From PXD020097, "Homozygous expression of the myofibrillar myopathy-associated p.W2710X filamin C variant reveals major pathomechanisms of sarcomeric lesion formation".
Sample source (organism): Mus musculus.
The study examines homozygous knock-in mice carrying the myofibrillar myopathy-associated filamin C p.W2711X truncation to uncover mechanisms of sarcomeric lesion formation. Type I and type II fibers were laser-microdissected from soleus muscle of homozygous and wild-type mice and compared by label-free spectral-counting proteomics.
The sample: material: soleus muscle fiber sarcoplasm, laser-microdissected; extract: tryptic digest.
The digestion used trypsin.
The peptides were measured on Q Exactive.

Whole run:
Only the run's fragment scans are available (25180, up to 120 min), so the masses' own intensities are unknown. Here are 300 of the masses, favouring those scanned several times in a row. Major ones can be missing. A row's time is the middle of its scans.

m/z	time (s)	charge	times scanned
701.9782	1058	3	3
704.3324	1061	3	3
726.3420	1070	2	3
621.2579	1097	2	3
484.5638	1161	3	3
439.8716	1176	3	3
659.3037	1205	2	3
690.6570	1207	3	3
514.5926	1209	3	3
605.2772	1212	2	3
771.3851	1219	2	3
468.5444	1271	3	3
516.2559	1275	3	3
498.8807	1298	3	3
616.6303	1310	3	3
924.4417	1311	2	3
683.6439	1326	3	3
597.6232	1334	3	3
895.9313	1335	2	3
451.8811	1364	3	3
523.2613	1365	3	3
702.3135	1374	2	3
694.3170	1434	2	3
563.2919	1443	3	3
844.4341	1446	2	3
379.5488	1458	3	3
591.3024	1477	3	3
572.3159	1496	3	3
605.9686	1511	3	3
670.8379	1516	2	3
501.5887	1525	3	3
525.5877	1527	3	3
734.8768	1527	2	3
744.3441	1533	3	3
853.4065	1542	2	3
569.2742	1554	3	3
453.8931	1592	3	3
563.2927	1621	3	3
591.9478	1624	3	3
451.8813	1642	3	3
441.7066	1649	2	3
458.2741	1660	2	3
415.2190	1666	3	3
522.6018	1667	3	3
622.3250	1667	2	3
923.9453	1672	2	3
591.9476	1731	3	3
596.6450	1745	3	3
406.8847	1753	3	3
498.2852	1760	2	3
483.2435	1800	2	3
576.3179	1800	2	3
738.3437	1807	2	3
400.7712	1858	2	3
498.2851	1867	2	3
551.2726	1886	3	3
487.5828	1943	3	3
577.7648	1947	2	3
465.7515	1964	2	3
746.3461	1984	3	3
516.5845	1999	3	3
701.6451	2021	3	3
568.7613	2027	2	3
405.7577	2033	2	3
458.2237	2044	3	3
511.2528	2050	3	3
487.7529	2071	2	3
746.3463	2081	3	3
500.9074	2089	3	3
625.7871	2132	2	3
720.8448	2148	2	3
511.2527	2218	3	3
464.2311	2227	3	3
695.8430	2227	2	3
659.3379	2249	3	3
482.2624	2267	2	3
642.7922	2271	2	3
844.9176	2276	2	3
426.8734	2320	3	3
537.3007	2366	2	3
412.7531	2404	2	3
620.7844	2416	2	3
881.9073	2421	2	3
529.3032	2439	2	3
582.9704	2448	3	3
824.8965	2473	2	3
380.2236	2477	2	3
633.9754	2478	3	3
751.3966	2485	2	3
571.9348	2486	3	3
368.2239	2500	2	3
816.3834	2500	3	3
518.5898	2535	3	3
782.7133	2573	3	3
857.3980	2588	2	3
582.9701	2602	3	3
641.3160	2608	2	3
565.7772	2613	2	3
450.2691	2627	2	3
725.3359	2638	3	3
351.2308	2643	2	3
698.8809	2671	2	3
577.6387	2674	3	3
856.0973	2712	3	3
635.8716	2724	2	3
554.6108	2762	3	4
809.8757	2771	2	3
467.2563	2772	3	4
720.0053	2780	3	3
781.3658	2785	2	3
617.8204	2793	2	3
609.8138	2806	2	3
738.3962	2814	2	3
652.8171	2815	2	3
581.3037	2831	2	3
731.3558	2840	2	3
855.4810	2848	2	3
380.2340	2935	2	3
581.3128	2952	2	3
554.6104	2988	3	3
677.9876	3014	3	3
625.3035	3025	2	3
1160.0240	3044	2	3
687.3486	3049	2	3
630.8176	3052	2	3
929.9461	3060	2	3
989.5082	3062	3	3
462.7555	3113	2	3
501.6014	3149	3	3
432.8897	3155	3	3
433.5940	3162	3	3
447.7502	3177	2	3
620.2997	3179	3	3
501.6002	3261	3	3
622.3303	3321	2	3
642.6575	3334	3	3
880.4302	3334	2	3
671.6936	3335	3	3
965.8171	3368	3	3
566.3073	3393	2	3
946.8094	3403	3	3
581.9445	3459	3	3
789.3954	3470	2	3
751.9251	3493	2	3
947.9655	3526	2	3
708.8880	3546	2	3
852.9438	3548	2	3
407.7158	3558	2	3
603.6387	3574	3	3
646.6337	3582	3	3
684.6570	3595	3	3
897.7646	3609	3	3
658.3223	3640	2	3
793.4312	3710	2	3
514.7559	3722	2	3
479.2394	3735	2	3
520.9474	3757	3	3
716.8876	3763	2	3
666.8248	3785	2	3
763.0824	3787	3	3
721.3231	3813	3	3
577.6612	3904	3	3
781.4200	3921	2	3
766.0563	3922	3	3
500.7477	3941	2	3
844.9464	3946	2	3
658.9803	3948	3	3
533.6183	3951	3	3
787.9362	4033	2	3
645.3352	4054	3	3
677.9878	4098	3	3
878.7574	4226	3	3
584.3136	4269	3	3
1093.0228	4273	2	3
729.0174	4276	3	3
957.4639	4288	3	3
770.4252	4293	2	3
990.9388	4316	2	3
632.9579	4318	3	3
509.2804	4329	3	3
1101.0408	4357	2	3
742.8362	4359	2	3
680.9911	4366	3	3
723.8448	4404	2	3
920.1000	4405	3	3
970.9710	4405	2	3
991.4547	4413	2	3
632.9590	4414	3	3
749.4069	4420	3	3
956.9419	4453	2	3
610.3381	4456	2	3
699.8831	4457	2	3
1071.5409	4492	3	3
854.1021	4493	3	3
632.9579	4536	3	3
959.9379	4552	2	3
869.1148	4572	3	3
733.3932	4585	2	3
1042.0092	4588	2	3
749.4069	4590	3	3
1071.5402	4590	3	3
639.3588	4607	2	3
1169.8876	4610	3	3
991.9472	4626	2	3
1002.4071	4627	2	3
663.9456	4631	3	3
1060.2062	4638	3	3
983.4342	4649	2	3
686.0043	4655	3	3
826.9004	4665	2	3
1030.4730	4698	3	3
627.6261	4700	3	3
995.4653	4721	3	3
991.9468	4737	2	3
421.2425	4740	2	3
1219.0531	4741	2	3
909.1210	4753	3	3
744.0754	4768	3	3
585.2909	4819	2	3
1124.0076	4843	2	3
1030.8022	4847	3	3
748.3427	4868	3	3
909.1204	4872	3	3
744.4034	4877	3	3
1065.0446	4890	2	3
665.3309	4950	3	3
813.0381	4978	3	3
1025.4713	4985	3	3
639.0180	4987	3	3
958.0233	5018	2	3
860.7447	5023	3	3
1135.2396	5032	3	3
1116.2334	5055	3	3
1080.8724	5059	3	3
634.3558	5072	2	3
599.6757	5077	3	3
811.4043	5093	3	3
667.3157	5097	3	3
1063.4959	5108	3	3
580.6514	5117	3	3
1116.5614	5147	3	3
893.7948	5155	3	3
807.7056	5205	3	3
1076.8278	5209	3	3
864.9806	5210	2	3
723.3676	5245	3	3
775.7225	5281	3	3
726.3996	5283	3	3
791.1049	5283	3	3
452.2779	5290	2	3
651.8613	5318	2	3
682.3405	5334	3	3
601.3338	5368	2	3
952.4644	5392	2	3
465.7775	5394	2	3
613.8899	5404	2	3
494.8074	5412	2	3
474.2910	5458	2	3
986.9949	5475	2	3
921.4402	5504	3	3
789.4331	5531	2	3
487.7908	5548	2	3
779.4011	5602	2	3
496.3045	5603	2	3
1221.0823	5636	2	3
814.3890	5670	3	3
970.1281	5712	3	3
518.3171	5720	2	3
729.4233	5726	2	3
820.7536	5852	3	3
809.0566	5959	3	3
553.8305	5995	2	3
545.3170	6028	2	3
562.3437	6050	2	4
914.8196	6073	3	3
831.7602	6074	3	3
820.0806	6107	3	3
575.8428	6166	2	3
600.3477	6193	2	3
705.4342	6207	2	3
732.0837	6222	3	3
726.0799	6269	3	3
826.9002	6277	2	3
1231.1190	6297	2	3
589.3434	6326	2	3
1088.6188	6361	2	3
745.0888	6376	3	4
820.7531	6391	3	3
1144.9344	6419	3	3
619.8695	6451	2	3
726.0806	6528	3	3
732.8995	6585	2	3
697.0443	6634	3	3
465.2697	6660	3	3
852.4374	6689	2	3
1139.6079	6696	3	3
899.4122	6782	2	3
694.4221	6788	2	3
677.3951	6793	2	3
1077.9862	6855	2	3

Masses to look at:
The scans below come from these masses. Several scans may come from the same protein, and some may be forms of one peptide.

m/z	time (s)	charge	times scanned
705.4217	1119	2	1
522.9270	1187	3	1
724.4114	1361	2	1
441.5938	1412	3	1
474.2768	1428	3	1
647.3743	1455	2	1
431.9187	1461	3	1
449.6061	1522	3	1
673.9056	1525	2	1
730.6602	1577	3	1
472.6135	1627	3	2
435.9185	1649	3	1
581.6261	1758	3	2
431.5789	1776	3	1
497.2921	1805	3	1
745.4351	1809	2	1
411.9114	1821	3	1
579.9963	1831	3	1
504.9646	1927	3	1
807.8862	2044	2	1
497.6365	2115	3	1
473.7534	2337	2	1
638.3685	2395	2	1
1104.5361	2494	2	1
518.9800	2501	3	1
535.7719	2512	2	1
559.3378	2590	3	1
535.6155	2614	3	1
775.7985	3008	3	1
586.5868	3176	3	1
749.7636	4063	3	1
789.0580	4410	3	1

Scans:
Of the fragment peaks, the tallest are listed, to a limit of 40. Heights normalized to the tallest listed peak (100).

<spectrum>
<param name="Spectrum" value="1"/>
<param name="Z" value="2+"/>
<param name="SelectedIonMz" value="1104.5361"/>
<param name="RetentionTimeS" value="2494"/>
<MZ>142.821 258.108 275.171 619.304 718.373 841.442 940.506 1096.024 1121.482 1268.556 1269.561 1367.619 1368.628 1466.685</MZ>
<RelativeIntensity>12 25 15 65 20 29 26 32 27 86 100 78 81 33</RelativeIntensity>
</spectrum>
Sequence: VKEQQEVVFNC(+57.02)EVNTEGAK [fairly confident, 90%]
From: Titin (Ttn, A2ASS6)
Matched peaks: 1269.561 (y11 isotope); 1268.556 (y11); 1368.628 (y12 isotope); 1367.619 (y12); 619.304 (y6); 1466.685 (y13); 1096.024 (precursor-NH3++); 841.442 (b7); 1121.482 (y10); 940.506 (b8); 258.108 (int(EQ)); 718.373 (y7); 275.171 (y3)

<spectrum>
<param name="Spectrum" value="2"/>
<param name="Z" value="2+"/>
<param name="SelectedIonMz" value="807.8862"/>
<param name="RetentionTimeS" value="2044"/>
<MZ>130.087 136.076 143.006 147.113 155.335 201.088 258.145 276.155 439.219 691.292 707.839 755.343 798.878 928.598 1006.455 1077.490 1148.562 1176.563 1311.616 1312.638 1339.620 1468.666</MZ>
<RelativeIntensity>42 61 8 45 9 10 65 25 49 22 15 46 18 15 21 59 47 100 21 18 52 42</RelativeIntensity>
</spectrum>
Sequence: EAVYEREEAVYEK [confident, 98%]
From: Titin (Ttn, A2ASS6)
Matched peaks: 1176.563 (b10); 258.145 (y2-H2O); 136.076 (imm. Y); 1077.490 (b9); 1339.620 (b11); 439.219 (y3); 1148.562 (a10); 147.113 (y1); 130.087 (y1-NH3); 1468.666 (b12); 276.155 (y2); 1311.616 (a11); 1006.455 (b8); 798.878 (precursor-H2O++); 707.839 (y11++); 201.088 (b2)

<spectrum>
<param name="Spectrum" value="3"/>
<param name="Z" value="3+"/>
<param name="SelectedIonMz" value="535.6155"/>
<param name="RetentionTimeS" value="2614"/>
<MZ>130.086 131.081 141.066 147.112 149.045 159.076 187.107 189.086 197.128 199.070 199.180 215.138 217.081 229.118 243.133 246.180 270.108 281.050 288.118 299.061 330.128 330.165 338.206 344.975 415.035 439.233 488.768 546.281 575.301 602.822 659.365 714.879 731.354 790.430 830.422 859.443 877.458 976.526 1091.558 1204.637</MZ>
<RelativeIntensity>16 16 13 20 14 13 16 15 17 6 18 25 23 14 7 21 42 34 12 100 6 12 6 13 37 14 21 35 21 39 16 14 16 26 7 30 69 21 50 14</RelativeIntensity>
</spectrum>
Sequence: ASEIIDVSSKAEEVK [confident, 99%]
From: Titin (Ttn, A2ASS6)
Matched peaks: 877.458 (y8); 1091.558 (y10); 270.108 (b3-H2O); 602.822 (y11++); 546.281 (y10++); 859.443 (y8-H2O); 790.430 (y7); 215.138 (int(EI-CO)); 217.081 (int(SE)); 246.180 (y2); 488.768 (y9++); 575.301 (y5); 976.526 (y9); 147.112 (y1); 131.081 (a2); 659.365 (y12++); 187.107 (int(VS)); 130.086 (y1-NH3); 189.086 (int(SE-CO)); 229.118 (int(ID)); 439.233 (y8++); 1204.637 (y11); 714.879 (y13-H2O++); 159.076 (b2); 141.066 (b2-H2O); 288.118 (b3); 330.165 (int(SEI)); 243.133 (int(EI)); 199.070 (int(SE-H2O)); 330.128 (int(AEE))

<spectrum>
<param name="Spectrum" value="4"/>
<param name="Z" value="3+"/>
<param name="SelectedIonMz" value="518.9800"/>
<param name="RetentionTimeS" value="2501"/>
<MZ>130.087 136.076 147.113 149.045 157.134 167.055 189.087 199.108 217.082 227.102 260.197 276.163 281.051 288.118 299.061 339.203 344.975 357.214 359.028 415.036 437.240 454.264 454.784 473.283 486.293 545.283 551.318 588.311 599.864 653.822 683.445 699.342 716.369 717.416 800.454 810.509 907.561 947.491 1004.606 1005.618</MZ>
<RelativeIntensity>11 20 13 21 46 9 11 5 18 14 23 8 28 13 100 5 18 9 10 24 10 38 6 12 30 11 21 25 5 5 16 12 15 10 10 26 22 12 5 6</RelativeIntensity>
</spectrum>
Sequence: KVEPPPPPKVPEIK [confident, 99%]
From: Titin (Ttn, A2ASS6)
Matched peaks: 454.264 (b4); 486.293 (y4); 810.509 (y7); 260.197 (y2); 907.561 (y8); 551.318 (b5); 147.113 (y1); 130.087 (y1-NH3); 437.240 (b4-NH3); 357.214 (b3); 276.163 (b5++); 1005.618 (y9 isotope); 339.203 (b3-H2O); 599.864 (y11++); 1004.606 (y9)

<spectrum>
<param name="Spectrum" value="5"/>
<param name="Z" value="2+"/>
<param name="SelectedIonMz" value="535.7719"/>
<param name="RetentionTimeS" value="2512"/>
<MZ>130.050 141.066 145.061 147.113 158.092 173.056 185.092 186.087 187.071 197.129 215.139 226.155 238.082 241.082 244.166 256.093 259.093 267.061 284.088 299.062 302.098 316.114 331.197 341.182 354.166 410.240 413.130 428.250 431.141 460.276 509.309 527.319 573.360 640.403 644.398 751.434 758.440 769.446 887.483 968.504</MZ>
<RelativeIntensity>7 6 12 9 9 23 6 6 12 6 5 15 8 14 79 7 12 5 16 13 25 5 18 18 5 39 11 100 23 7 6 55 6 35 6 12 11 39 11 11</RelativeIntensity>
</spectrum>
Sequence: DGEEIVPSPK [confident, 99%]
From: Titin (Ttn, A2ASS6)
Matched peaks: 428.250 (y4); 244.166 (y2); 527.319 (y5); 769.446 (y7); 410.240 (y4-H2O); 640.403 (y6); 302.098 (b3); 173.056 (b2); 431.141 (b4); 331.197 (y3); 284.088 (b3-H2O); 226.155 (y2-H2O); 241.082 (int(EE-H2O)); 751.434 (y7-H2O); 187.071 (int(GE)); 259.093 (int(EE)); 145.061 (a2); 413.130 (b4-H2O); 147.113 (y1); 197.129 (int(VP)); 509.309 (y5-H2O); 185.092 (int(PS)); 316.114 (int(GEE))

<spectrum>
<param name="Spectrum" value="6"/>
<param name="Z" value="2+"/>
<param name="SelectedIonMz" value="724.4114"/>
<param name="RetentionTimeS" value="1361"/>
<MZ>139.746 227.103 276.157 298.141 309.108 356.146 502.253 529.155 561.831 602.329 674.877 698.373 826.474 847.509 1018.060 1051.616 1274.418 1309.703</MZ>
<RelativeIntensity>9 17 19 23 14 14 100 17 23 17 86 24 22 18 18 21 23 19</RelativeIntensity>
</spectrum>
Sequence: VPEAPKKPVPEEK [confident, 99%]
From: Titin (Ttn, A2ASS6)
Matched peaks: 502.253 (y4); 674.877 (y12++); 698.373 (y6); 298.141 (int(PEA)); 561.831 (y10++); 826.474 (y7); 1051.616 (y9); 276.157 (y2); 847.509 (b8); 227.103 (int(PE)); 356.146 (int(PEE))

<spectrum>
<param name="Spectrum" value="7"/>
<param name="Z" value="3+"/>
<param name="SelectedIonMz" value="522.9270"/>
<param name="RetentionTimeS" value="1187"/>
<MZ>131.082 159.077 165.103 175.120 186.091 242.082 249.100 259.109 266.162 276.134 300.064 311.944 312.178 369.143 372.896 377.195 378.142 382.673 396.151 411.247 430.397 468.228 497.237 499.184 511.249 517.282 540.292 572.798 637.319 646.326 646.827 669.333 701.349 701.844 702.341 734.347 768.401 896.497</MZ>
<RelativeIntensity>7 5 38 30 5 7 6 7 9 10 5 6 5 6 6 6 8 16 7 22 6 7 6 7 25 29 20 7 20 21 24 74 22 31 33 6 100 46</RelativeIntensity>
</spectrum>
Sequence: FQEEHKVEEVHR [confident, 99%]
From: Titin (Ttn, A2ASS6)
Matched peaks: 768.401 (y6); 669.333 (y5); 896.497 (y7); 702.341 (y11-NH3++ isotope); 701.844 (y11-NH3++); 175.120 (y1); 517.282 (y8++); 646.827 (y10++ isotope); 701.349 (y11-H2O++); 411.247 (y3); 646.326 (y10++); 637.319 (y10-H2O++); 540.292 (y4); 276.134 (b2); 266.162 (int(HK)); 378.142 (int(EEH-H2O)); 396.151 (int(EEH)); 259.109 (b2-NH3); 572.798 (y9-H2O++); 312.178 (y2)

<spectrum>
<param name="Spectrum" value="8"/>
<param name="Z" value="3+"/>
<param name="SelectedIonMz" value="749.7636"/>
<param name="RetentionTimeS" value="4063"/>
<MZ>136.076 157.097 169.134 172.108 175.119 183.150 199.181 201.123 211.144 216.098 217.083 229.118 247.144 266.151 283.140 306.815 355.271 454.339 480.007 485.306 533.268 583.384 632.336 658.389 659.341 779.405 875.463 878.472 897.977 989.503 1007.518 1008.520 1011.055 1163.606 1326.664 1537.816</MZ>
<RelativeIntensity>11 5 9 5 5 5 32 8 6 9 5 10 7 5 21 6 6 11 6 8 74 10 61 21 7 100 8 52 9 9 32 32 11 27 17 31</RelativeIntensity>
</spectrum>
Sequence: LIKVEKPLYGVEVFVGETAR [confident, 99%]
From: Titin (Ttn, A2ASS6)
Matched peaks: 779.405 (y7); 533.268 (y5); 632.336 (y6); 878.472 (y8); 1008.520 (y9 isotope); 1007.518 (y9); 199.181 (a2); 1163.606 (y11); 1326.664 (y12); 1011.055 (y18++); 136.076 (imm. Y); 454.339 (b4); 583.384 (b5); 229.118 (int(VE)); 989.503 (y9-H2O); 169.134 (b3-H2O++); 485.306 (int(KVEK)); 201.123 (int(VE-CO)); 659.341 (int(PLYGVE)); 247.144 (int(VF)); 211.144 (int(PL)); 355.271 (b3); 175.119 (y1); 157.097 (int(GV)); 183.150 (int(PL-CO))

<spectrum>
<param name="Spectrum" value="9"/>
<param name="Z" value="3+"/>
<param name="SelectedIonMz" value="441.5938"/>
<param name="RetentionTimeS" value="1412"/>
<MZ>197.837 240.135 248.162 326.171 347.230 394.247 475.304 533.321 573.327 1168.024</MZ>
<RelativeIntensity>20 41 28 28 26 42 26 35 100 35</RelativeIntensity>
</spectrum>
Sequence: KEPPAKVPEVTK [fairly confident, 90%]
From: Titin (Ttn, A2ASS6)
Matched peaks: 573.327 (y5); 394.247 (int(PPAK)); 240.135 (b2-H2O); 533.321 (y10++); 248.162 (y2); 326.171 (int(VPE)); 347.230 (y3)

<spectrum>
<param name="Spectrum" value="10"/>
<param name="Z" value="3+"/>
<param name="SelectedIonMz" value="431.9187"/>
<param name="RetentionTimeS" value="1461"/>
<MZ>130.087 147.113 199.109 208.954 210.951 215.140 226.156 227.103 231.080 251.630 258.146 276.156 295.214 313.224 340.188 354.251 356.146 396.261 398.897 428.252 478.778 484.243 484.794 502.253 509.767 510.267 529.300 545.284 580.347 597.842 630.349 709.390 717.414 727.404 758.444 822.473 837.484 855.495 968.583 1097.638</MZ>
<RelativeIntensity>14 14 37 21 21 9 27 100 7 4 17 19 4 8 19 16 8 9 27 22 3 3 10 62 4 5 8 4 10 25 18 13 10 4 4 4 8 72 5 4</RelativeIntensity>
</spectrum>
Sequence: VPEIPKKPEEK [confident, 99%]
From: Titin (Ttn, A2ASS6)
Matched peaks: 227.103 (int(PE)); 855.495 (y7); 502.253 (y4); 199.109 (int(PE-CO)); 226.156 (int(PK)); 398.897 (y10+++); 597.842 (y10++); 428.252 (y7++); 276.156 (y2); 340.188 (int(PEI)); 630.349 (y5); 258.146 (y2-H2O); 354.251 (int(PKK)); 130.087 (y1-NH3); 147.113 (y1); 709.390 (int(PKKPEE)); 484.794 (y8++); 580.347 (int(PKKPE)); 356.146 (int(PEE)); 837.484 (y7-H2O); 968.583 (y8); 758.444 (y6); 251.630 (y4++); 484.243 (y4-H2O)

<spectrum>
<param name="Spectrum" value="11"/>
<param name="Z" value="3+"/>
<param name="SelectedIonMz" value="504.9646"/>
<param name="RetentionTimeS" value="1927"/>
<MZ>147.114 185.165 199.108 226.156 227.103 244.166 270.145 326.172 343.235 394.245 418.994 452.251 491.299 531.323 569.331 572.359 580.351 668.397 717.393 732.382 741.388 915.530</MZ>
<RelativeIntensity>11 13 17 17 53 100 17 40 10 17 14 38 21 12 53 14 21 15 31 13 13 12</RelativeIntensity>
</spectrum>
Sequence: KPEPPPAKVPEVPK [confident, 98%]
From: Titin (Ttn, A2ASS6)
Matched peaks: 244.166 (y2); 227.103 (int(PE)); 569.331 (y5); 326.172 (int(VPE)); 452.251 (b4); 717.393 (b7); 491.299 (int(PPPAK)); 199.108 (int(PE-CO)); 394.245 (int(PPAK)); 226.156 (b2); 668.397 (y6); 531.323 (y10++); 147.114 (y1); 343.235 (y3)

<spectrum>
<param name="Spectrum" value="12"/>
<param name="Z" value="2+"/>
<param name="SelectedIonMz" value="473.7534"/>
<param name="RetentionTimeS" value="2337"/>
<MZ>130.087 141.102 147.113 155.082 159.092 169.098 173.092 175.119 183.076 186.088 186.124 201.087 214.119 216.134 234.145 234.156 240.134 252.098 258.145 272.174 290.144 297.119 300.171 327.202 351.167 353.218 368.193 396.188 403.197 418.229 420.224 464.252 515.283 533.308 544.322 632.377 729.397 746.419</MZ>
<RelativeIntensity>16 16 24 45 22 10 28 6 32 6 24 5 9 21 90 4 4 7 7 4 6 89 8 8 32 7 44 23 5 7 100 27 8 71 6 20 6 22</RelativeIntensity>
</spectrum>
Sequence: EANVIWSK [confident, 99%]
From: Titin (Ttn, A2ASS6)
Matched peaks: 420.224 (y3); 234.145 (y2); 297.119 (b3-H2O); 533.308 (y4); 183.076 (b2-H2O); 173.092 (a2); 147.113 (y1); 186.124 (int(NV-CO)); 396.188 (b4-H2O); 746.419 (y6); 159.092 (imm. W); 216.134 (y2-H2O); 632.377 (y5); 130.087 (y1-NH3); 214.119 (int(NV)); 300.171 (int(IW)); 327.202 (int(NVI)); 186.088 (int(AN)); 729.397 (y6-NH3); 201.087 (b2); 403.197 (y3-NH3); 272.174 (int(IW-CO))

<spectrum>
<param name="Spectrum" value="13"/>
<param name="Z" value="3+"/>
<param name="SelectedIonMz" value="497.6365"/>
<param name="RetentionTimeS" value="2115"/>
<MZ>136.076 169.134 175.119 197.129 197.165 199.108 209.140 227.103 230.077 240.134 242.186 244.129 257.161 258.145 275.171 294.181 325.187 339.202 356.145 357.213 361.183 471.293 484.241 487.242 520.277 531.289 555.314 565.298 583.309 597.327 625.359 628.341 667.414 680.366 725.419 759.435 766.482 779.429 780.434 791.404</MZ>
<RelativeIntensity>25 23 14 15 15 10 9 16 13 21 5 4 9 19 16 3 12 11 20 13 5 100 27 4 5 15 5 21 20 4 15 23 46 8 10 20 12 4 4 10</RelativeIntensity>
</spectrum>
Sequence: KIPEEKVPVPVQK [confident, 99%]
From: Titin (Ttn, A2ASS6)
Matched peaks: 471.293 (y4); 667.414 (y6); 484.241 (int(PEEK)); 583.309 (int(PEEKV)); 356.145 (int(PEE)); 258.145 (y2-NH3); 275.171 (y2); 625.359 (y11++); 357.213 (y3-NH3); 766.482 (y7); 325.187 (int(PVQ)); 725.419 (b6); 257.161 (y2-H2O); 680.366 (int(PEEKVP)); 242.186 (b2); 597.327 (b5); 294.181 (int(PVP))

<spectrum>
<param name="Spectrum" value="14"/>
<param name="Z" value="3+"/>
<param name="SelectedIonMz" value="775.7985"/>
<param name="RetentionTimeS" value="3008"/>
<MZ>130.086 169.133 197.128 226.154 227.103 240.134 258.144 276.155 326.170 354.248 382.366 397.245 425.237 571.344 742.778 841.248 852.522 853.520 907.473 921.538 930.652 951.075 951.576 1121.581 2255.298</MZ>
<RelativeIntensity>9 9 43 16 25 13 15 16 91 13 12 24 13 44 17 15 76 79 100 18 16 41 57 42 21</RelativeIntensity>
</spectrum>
Sequence: VPEVPKKPVIEEKPAIPVVEK [fairly confident, 90%]
From: Titin (Ttn, A2ASS6)
Matched peaks: 326.170 (b3); 853.520 (y8 isotope); 852.522 (y8); 951.576 (y17++ isotope); 571.344 (y5); 197.128 (b2); 951.075 (y17++); 227.103 (int(PE)); 397.245 (a4); 742.778 (y20+++); 226.154 (int(PK)); 276.155 (y2); 258.144 (y2-H2O); 425.237 (b4); 354.248 (int(PKK)); 169.133 (a2); 130.086 (y1-NH3)

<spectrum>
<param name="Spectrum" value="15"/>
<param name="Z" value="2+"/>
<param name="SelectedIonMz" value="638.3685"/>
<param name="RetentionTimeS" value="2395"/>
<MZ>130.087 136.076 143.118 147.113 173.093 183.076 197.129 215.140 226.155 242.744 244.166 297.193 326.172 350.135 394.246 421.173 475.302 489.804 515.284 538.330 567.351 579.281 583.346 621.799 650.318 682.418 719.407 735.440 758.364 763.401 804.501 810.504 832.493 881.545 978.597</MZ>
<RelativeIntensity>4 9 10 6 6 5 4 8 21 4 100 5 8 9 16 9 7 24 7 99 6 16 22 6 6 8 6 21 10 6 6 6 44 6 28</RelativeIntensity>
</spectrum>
Sequence: EAPPAKVPEIPK [confident, 99%]
From: Titin (Ttn, A2ASS6)
Matched peaks: 244.166 (y2); 538.330 (y10++); 978.597 (y9); 489.804 (y9++); 583.346 (y5); 226.155 (y2-H2O); 394.246 (int(PPAK)); 682.418 (y6); 326.172 (int(VPE)); 881.545 (y8); 810.504 (y7); 173.093 (a2); 147.113 (y1); 297.193 (int(PAK)); 183.076 (b2-H2O); 197.129 (int(VP)); 130.087 (y1-NH3)

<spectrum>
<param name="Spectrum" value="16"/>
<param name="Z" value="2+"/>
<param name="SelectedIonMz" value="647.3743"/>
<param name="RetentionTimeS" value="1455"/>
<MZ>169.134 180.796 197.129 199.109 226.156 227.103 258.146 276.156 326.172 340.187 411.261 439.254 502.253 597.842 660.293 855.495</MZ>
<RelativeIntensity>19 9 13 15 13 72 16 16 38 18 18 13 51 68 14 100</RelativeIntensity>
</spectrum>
Same neutral mass as scan 10, in a different charge state and at about the same time. The peaks in common include that scan's y2, y4, y7 and y10++.
Sequence: VPEIPKKPEEK [confident, 99%]
From: Titin (Ttn, A2ASS6)
Matched peaks: 855.495 (y7); 227.103 (int(PE)); 597.842 (y10++); 502.253 (y4); 326.172 (b3); 169.134 (a2); 340.187 (int(PEI)); 411.261 (a4); 258.146 (y2-H2O); 276.156 (y2); 199.109 (int(PE-CO)); 197.129 (b2); 226.156 (int(PK)); 439.254 (b4)

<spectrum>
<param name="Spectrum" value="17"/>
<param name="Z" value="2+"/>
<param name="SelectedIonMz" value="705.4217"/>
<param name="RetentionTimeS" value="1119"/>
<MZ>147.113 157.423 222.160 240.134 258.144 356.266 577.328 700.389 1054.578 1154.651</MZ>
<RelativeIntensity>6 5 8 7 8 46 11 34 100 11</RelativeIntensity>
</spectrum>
Sequence: KKVPEKPEVVEK [fairly confident, 90%]
From: Titin (Ttn, A2ASS6)
Matched peaks: 1054.578 (y9); 356.266 (b3); 700.389 (y6); 577.328 (y10++); 258.144 (y2-H2O); 147.113 (y1)

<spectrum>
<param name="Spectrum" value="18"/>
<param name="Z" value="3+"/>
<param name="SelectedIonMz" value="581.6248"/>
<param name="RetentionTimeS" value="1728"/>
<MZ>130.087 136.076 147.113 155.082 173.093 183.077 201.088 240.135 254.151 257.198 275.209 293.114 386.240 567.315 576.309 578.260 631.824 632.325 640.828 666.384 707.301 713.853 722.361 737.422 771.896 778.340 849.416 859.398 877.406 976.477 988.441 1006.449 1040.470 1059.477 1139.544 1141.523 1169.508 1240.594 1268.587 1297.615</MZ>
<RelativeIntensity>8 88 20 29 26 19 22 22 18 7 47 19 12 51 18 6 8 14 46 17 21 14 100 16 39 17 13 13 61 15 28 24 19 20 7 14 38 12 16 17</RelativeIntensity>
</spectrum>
Compared with scan 2, the neutral mass is about 128.09 Da heavier. The peaks in common include scan 2's b2, b8 and y1. Moved by the same mass, divided by the ion's charge: scan 2's y3 to 567.315 (y4 here), y11++ to 771.896 (y12++ here).
Sequence: EAVYEREEAVYEKK [confident, 99%]
From: Titin (Ttn, A2ASS6)
Matched peaks: 722.361 (y11++); 136.076 (imm. Y); 877.406 (b7); 567.315 (y4); 275.209 (y2); 640.828 (y10++); 771.896 (y12++); 988.441 (b8-H2O); 173.093 (a2); 1006.449 (b8); 201.088 (b2); 1059.477 (b9-H2O); 147.113 (y1); 293.114 (int(YE)); 183.077 (b2-H2O); 576.309 (y9++); 666.384 (y5); 737.422 (y6); 713.853 (y11-NH3++); 859.398 (b7-H2O); 849.416 (a7); 386.240 (y3-H2O); 130.087 (y1-NH3); 631.824 (y10-H2O++); 257.198 (y2-H2O); 578.260 (int(YERE))

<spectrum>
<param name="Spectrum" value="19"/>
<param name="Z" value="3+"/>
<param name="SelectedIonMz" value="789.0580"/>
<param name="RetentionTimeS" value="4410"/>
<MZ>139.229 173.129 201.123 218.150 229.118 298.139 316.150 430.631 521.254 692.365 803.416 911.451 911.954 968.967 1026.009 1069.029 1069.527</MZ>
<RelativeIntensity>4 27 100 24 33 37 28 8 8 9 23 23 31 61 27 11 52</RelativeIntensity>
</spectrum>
Sequence: DLSIDDTSQIRVEAMGISSEAK [fairly confident, 90%]
From: Titin (Ttn, A2ASS6)
Matched peaks: 201.123 (a2); 968.967 (y18++); 298.139 (b3-H2O); 229.118 (b2); 911.954 (y17++ isotope); 316.150 (b3); 218.150 (y2); 911.451 (y17++); 803.416 (y15++); 1069.029 (y20++); 521.254 (y5)

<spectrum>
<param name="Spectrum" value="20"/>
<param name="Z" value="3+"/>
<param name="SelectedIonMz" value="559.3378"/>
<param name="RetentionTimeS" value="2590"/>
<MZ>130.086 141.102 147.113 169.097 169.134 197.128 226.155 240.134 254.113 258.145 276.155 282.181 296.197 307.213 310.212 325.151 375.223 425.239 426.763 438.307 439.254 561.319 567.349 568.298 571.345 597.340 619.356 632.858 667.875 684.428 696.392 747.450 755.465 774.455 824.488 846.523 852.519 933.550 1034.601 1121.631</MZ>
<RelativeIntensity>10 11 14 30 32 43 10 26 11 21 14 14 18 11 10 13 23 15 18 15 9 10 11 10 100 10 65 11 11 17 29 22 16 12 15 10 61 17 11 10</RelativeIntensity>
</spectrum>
Against scan 14, the neutral mass is about 649.38 Da lighter. Recurring here: that scan's y2, y5 and y8.
Sequence: KPVIEEKPAIPVVEK [confident, 99%]
From: Titin (Ttn, A2ASS6)
Matched peaks: 571.345 (y5); 852.519 (y8); 197.128 (int(PV)); 169.134 (int(PV-CO)); 169.097 (int(PA)); 696.392 (b6); 375.223 (y3); 258.145 (y2-H2O); 296.197 (int(PVV)); 426.763 (y8++); 684.428 (y6); 755.465 (y7); 824.488 (b7); 425.239 (int(PVVE)); 438.307 (b4); 282.181 (int(PAI)); 276.155 (y2); 147.113 (y1); 774.455 (y14++); 307.213 (b3-H2O); 567.349 (b5); 667.875 (y12-NH3++); 141.102 (int(PA-CO)); 130.086 (y1-NH3); 310.212 (int(PVI)); 568.298 (int(PVIEE)); 226.155 (b2); 439.254 (int(PVIE))
Probable co-eluting peptide: QAAAAAASTSVKPIFSR, charge 3, m/z 559.31; its peaks: 619.356 (y5); 747.450 (y6); 846.523 (y7); 933.550 (y8); 1034.601 (y9); 1121.631 (y10)

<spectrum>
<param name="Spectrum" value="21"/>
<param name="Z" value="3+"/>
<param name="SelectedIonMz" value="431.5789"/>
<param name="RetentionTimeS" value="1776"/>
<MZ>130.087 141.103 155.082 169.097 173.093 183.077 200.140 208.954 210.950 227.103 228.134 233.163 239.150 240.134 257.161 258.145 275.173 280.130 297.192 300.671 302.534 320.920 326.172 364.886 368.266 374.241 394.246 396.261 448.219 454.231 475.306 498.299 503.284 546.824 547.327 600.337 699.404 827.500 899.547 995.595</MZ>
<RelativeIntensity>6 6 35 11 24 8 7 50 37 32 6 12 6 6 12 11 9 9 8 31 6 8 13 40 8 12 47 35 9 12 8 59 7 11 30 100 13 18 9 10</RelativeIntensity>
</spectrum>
Sequence: EAPPAKVPEVQK [confident, 99%]
From: Titin (Ttn, A2ASS6)
Matched peaks: 600.337 (y5); 498.299 (y9++); 394.246 (int(PPAK)); 364.886 (y10+++); 396.261 (int(PAKV)); 227.103 (int(PE)); 300.671 (y5++); 173.093 (a2); 827.500 (y7); 326.172 (int(VPE)); 699.404 (y6); 374.241 (y3); 257.161 (y2-H2O); 454.231 (int(PEVQ)); 169.097 (int(AP)); 258.145 (y2-NH3); 546.824 (y10++); 995.595 (y9); 280.130 (b3-H2O); 448.219 (b5-H2O); 275.173 (y2); 297.192 (int(PAK)); 183.077 (b2-H2O); 503.284 (y4); 200.140 (int(AK)); 141.103 (int(AP-CO)); 130.087 (y1-NH3); 228.134 (int(VQ))

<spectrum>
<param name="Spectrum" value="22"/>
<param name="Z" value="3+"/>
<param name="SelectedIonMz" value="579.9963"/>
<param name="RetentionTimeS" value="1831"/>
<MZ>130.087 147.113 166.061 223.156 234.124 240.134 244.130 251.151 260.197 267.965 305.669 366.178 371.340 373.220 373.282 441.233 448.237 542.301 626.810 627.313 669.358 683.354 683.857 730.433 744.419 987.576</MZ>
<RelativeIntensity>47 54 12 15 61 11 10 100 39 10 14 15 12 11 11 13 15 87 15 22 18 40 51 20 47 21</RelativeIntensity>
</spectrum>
Sequence: LHDKTGVEKDEIILK [confident, 99%]
From: Titin (Ttn, A2ASS6)
Matched peaks: 251.151 (b2); 542.301 (y14+++); 147.113 (y1); 683.857 (b12++ isotope); 130.087 (y1-NH3); 744.419 (y13++); 683.354 (b12++); 260.197 (y2); 627.313 (b11++ isotope); 987.576 (y8); 730.433 (y6); 223.156 (a2); 366.178 (b3); 626.810 (b11++); 373.282 (y3); 244.130 (int(DK))

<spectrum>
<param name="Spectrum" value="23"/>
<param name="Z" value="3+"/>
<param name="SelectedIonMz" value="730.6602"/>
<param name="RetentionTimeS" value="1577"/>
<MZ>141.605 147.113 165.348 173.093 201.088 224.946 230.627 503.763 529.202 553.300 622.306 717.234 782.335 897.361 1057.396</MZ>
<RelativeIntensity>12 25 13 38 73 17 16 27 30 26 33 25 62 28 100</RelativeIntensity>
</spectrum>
Sequence: AELKDKGEYVC(+57.02)DC(+57.02)GTDTTK [fairly confident, 90%]
From: Titin (Ttn, A2ASS6)
Matched peaks: 1057.396 (y9); 201.088 (b2); 782.335 (y7); 173.093 (a2); 622.306 (y6); 529.202 (y9++); 897.361 (y8); 147.113 (y1)

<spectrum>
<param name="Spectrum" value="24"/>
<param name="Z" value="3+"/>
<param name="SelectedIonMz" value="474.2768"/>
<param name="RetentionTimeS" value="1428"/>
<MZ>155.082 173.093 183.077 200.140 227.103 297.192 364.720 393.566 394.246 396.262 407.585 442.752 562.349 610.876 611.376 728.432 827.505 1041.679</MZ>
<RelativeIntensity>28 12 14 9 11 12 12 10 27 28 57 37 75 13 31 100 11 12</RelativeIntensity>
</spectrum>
Against scan 21, this peptide measures about 128.09 Da heavier. Shifted by that mass, divided by the ion's charge: scan 21's y5 to 728.432 (y6 here), y5++ to 364.720 (y6++ here), y6 to 827.505 (y7 here), y9++ to 562.349 (y10++ here), y10++ to 610.876 (y11++ here).
Sequence: EAPPAKVPEVQKK [fairly confident, 90%]
From: Titin (Ttn, A2ASS6)
Matched peaks: 728.432 (y6); 562.349 (y10++); 407.585 (y11+++); 396.262 (int(PAKV)); 394.246 (int(PPAK)); 183.077 (b2-H2O); 610.876 (y11++); 173.093 (a2); 297.192 (int(PAK)); 364.720 (y6++); 827.505 (y7); 227.103 (int(PE)); 200.140 (int(AK))

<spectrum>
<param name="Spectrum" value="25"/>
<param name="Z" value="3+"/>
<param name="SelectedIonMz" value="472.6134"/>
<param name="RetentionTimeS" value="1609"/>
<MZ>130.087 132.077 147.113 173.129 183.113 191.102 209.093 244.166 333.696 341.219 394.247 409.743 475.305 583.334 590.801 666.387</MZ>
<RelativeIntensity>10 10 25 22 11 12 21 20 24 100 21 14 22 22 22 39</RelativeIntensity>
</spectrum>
Sequence: EAVPKKPEVPPPK [fairly confident, 90%]
From: Titin (Ttn, A2ASS6)
Matched peaks: 341.219 (y3); 666.387 (y6); 147.113 (y1); 333.696 (y6++); 244.166 (y2); 130.087 (y1-NH3)

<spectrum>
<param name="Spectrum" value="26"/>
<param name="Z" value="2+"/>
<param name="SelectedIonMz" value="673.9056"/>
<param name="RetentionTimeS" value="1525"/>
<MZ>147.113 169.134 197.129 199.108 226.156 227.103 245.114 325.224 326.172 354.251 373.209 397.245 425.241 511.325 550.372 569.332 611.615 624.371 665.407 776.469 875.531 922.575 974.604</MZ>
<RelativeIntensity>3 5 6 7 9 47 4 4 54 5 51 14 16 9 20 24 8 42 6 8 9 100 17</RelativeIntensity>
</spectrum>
Sequence: VPEVPKKPVPEK [confident, 99%]
From: Titin (Ttn, A2ASS6)
Matched peaks: 922.575 (y8); 326.172 (b3); 373.209 (y3); 227.103 (int(PE)); 624.371 (y11++); 569.332 (y5); 550.372 (int(PKKPV)); 974.604 (b9); 425.241 (b4); 397.245 (a4); 226.156 (int(PK)); 511.325 (y9++); 875.531 (b8); 199.108 (int(PE-CO)); 197.129 (b2); 169.134 (a2); 354.251 (int(PKK)); 325.224 (int(VPK)); 147.113 (y1)

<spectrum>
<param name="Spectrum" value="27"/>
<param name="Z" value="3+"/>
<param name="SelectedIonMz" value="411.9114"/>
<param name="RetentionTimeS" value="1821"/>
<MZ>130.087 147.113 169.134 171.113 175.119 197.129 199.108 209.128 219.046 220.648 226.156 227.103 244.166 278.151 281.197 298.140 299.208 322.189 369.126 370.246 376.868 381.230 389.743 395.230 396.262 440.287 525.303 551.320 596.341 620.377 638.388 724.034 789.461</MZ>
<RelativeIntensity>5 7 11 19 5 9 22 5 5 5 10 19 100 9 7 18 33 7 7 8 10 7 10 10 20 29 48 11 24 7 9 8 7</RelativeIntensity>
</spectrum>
Sequence: KAVPEAPTPVPK [confident, 99%]
From: Titin (Ttn, A2ASS6)
Matched peaks: 244.166 (y2); 525.303 (b5); 299.208 (b3); 440.287 (y4); 596.341 (b6); 199.108 (int(PT)); 396.262 (b4); 227.103 (int(PE)); 171.113 (int(AV)); 298.140 (int(PEA)); 169.134 (int(VP-CO)); 226.156 (y2-H2O); 395.230 (int(PTPV)); 197.129 (int(VP)); 638.388 (y6); 281.197 (b3-H2O); 620.377 (y6-H2O); 147.113 (y1); 130.087 (y1-NH3); 220.648 (y4++)

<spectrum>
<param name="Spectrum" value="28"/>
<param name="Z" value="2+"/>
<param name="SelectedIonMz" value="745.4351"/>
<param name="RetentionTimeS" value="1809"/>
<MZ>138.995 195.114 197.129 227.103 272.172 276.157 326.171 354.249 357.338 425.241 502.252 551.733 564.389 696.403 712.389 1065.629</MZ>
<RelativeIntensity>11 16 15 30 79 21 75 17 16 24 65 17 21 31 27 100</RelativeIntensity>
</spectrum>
Sequence: VPEVPKKPIPEEK [confident, 99%]
From: Titin (Ttn, A2ASS6)
Matched peaks: 1065.629 (y9); 326.171 (b3); 502.252 (y4); 227.103 (int(PE)); 712.389 (y6); 425.241 (b4); 276.157 (y2); 564.389 (int(PKKPI)); 354.249 (int(PKK)); 197.129 (b2)

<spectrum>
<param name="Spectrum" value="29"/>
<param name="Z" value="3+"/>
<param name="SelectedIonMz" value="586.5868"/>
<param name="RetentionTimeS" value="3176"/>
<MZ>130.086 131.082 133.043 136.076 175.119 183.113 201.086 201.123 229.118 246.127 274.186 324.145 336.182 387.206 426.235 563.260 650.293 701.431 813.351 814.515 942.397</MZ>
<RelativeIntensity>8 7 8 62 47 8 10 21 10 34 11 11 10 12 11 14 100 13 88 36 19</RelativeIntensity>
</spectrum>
Sequence: C(+57.02)LLNDEAEYSC(+57.02)EVR [confident, 99%]
From: Titin (Ttn, A2ASS6)
Matched peaks: 650.293 (y5); 813.351 (y6); 136.076 (imm. Y); 175.119 (y1); 246.127 (a2); 201.123 (int(EV-CO)); 942.397 (y7); 563.260 (y4); 387.206 (b3); 274.186 (y2); 201.086 (int(EA)); 229.118 (int(EV)); 133.043 (a1)

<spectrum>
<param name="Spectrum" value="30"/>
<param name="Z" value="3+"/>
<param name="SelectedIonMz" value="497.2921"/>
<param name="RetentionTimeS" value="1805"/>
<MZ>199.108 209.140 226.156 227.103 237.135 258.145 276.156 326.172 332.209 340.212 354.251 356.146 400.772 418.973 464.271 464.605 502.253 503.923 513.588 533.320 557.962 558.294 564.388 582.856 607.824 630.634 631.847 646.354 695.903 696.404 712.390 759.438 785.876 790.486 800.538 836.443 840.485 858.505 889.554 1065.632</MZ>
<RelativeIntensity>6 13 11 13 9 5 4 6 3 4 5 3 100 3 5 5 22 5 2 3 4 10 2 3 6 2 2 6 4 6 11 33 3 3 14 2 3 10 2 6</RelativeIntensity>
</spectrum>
Same neutral mass as scan 28, in a different charge state and at about the same time. Recurring here: scan 28's b3, y2, y4, y6 and y9.
Sequence: VPEVPKKPIPEEK [confident, 99%]
From: Titin (Ttn, A2ASS6)
Matched peaks: 502.253 (y4); 712.390 (y6); 858.505 (b8-NH3); 326.172 (b3); 1065.632 (y9); 696.404 (y12++ isotope); 258.145 (y2-H2O); 464.605 (y12+++ isotope); 464.271 (y12+++); 354.251 (int(PKK)); 695.903 (y12++); 276.156 (y2); 840.485 (y7); 533.320 (y9++); 582.856 (y10++); 356.146 (int(PEE)); 564.388 (int(PKKPI))

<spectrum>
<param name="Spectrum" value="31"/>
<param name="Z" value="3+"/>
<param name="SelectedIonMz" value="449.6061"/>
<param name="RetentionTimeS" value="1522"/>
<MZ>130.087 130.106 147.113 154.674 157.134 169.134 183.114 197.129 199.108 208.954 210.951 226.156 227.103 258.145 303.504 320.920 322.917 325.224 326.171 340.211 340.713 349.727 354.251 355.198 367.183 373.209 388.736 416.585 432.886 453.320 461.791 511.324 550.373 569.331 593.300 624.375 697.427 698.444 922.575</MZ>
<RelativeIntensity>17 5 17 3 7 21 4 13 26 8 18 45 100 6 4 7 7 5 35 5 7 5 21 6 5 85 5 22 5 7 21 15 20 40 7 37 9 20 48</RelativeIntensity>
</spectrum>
The same neutral mass as scan 26, in a different charge state and at about the same time. Recurring here: scan 26's b2, b3, y1, y3, y5, y8, y9++ and y11++.
Sequence: VPEVPKKPVPEK [confident, 99%]
From: Titin (Ttn, A2ASS6)
Matched peaks: 227.103 (int(PE)); 373.209 (y3); 922.575 (y8); 226.156 (int(PK)); 569.331 (y5); 624.375 (y11++); 326.171 (b3); 199.108 (int(PE-CO)); 416.585 (y11+++); 354.251 (int(PKK)); 169.134 (a2); 461.791 (y8++); 550.373 (int(PKKPV)); 147.113 (y1); 130.087 (y1-NH3); 511.324 (y9++); 197.129 (b2); 697.427 (y6); 453.320 (int(VPKK)); 355.198 (y3-H2O); 258.145 (y2-H2O); 340.211 (y6-H2O++); 325.224 (int(VPK))

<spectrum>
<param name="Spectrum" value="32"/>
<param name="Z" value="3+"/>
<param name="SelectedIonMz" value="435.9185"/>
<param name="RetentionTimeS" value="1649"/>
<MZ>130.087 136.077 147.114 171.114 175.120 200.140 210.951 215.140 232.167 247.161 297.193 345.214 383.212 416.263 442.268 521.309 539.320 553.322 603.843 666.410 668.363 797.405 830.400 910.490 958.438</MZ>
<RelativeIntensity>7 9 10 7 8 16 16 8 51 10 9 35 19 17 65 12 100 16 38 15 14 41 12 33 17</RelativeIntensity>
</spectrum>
Sequence: VPAKIEEPPPTK [confident, 99%]
From: Titin (Ttn, A2ASS6)
Matched peaks: 539.320 (y5); 442.268 (y4); 797.405 (y7); 603.843 (y11++); 345.214 (y3); 910.490 (y8); 200.140 (int(AK)); 668.363 (y6); 521.309 (y5-H2O); 147.114 (y1); 297.193 (int(PAK)); 130.087 (y1-NH3)

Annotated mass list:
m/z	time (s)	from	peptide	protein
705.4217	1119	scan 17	KKVPEKPEVVEK	Ttn
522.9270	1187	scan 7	FQEEHKVEEVHR	Ttn
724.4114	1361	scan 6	VPEAPKKPVPEEK	Ttn
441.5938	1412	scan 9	KEPPAKVPEVTK	Ttn
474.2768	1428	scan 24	EAPPAKVPEVQKK	Ttn
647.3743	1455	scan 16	VPEIPKKPEEK	Ttn
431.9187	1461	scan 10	VPEIPKKPEEK	Ttn
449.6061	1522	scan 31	VPEVPKKPVPEK	Ttn
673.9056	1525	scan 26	VPEVPKKPVPEK	Ttn
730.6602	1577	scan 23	AELKDKGEYVC(+57.02)DC(+57.02)GTDTTK	Ttn
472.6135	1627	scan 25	EAVPKKPEVPPPK	Ttn
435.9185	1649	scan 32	VPAKIEEPPPTK	Ttn
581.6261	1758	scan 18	EAVYEREEAVYEKK	Ttn
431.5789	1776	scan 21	EAPPAKVPEVQK	Ttn
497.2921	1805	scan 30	VPEVPKKPIPEEK	Ttn
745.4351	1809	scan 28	VPEVPKKPIPEEK	Ttn
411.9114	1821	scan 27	KAVPEAPTPVPK	Ttn
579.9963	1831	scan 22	LHDKTGVEKDEIILK	Ttn
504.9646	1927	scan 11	KPEPPPAKVPEVPK	Ttn
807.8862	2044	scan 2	EAVYEREEAVYEK	Ttn
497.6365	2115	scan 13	KIPEEKVPVPVQK	Ttn
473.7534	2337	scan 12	EANVIWSK	Ttn
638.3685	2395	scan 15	EAPPAKVPEIPK	Ttn
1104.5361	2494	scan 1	VKEQQEVVFNC(+57.02)EVNTEGAK	Ttn
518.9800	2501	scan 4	KVEPPPPPKVPEIK	Ttn
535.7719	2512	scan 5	DGEEIVPSPK	Ttn
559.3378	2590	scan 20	KPVIEEKPAIPVVEK	Ttn
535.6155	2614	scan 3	ASEIIDVSSKAEEVK	Ttn
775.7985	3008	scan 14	VPEVPKKPVIEEKPAIPVVEK	Ttn
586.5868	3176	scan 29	C(+57.02)LLNDEAEYSC(+57.02)EVR	Ttn
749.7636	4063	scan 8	LIKVEKPLYGVEVFVGETAR	Ttn
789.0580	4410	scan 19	DLSIDDTSQIRVEAMGISSEAK	Ttn

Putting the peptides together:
- Scans 1, 2, 3, 4, 5, 6, 7, 8, 9, 10, 11, 12, 13, 14, 15, 16, 17, 18, 19, 20, 21, 22, 23, 24, 25, 26, 27, 28, 29, 30, 31 and 32: 29 peptides of Titin (Ttn, A2ASS6). These scans cover residues 9912-9926, 9941-9954, 10202-10214, 10253-10265, 10443-10454, 10876-10892, 10936-10947, 10964-10976, 11106-11119, 11210-11221, 11233-11245, 11343-11354, 11398-11409, 11445-11457, 12376-12389, 12435-12455, 12697-12708, 13301-13308, 13458-13472, 13486-13495, 13512-13530, 13539-13558, 13778-13799, 14224-14237 and 14440-14458 of its 35213 residues.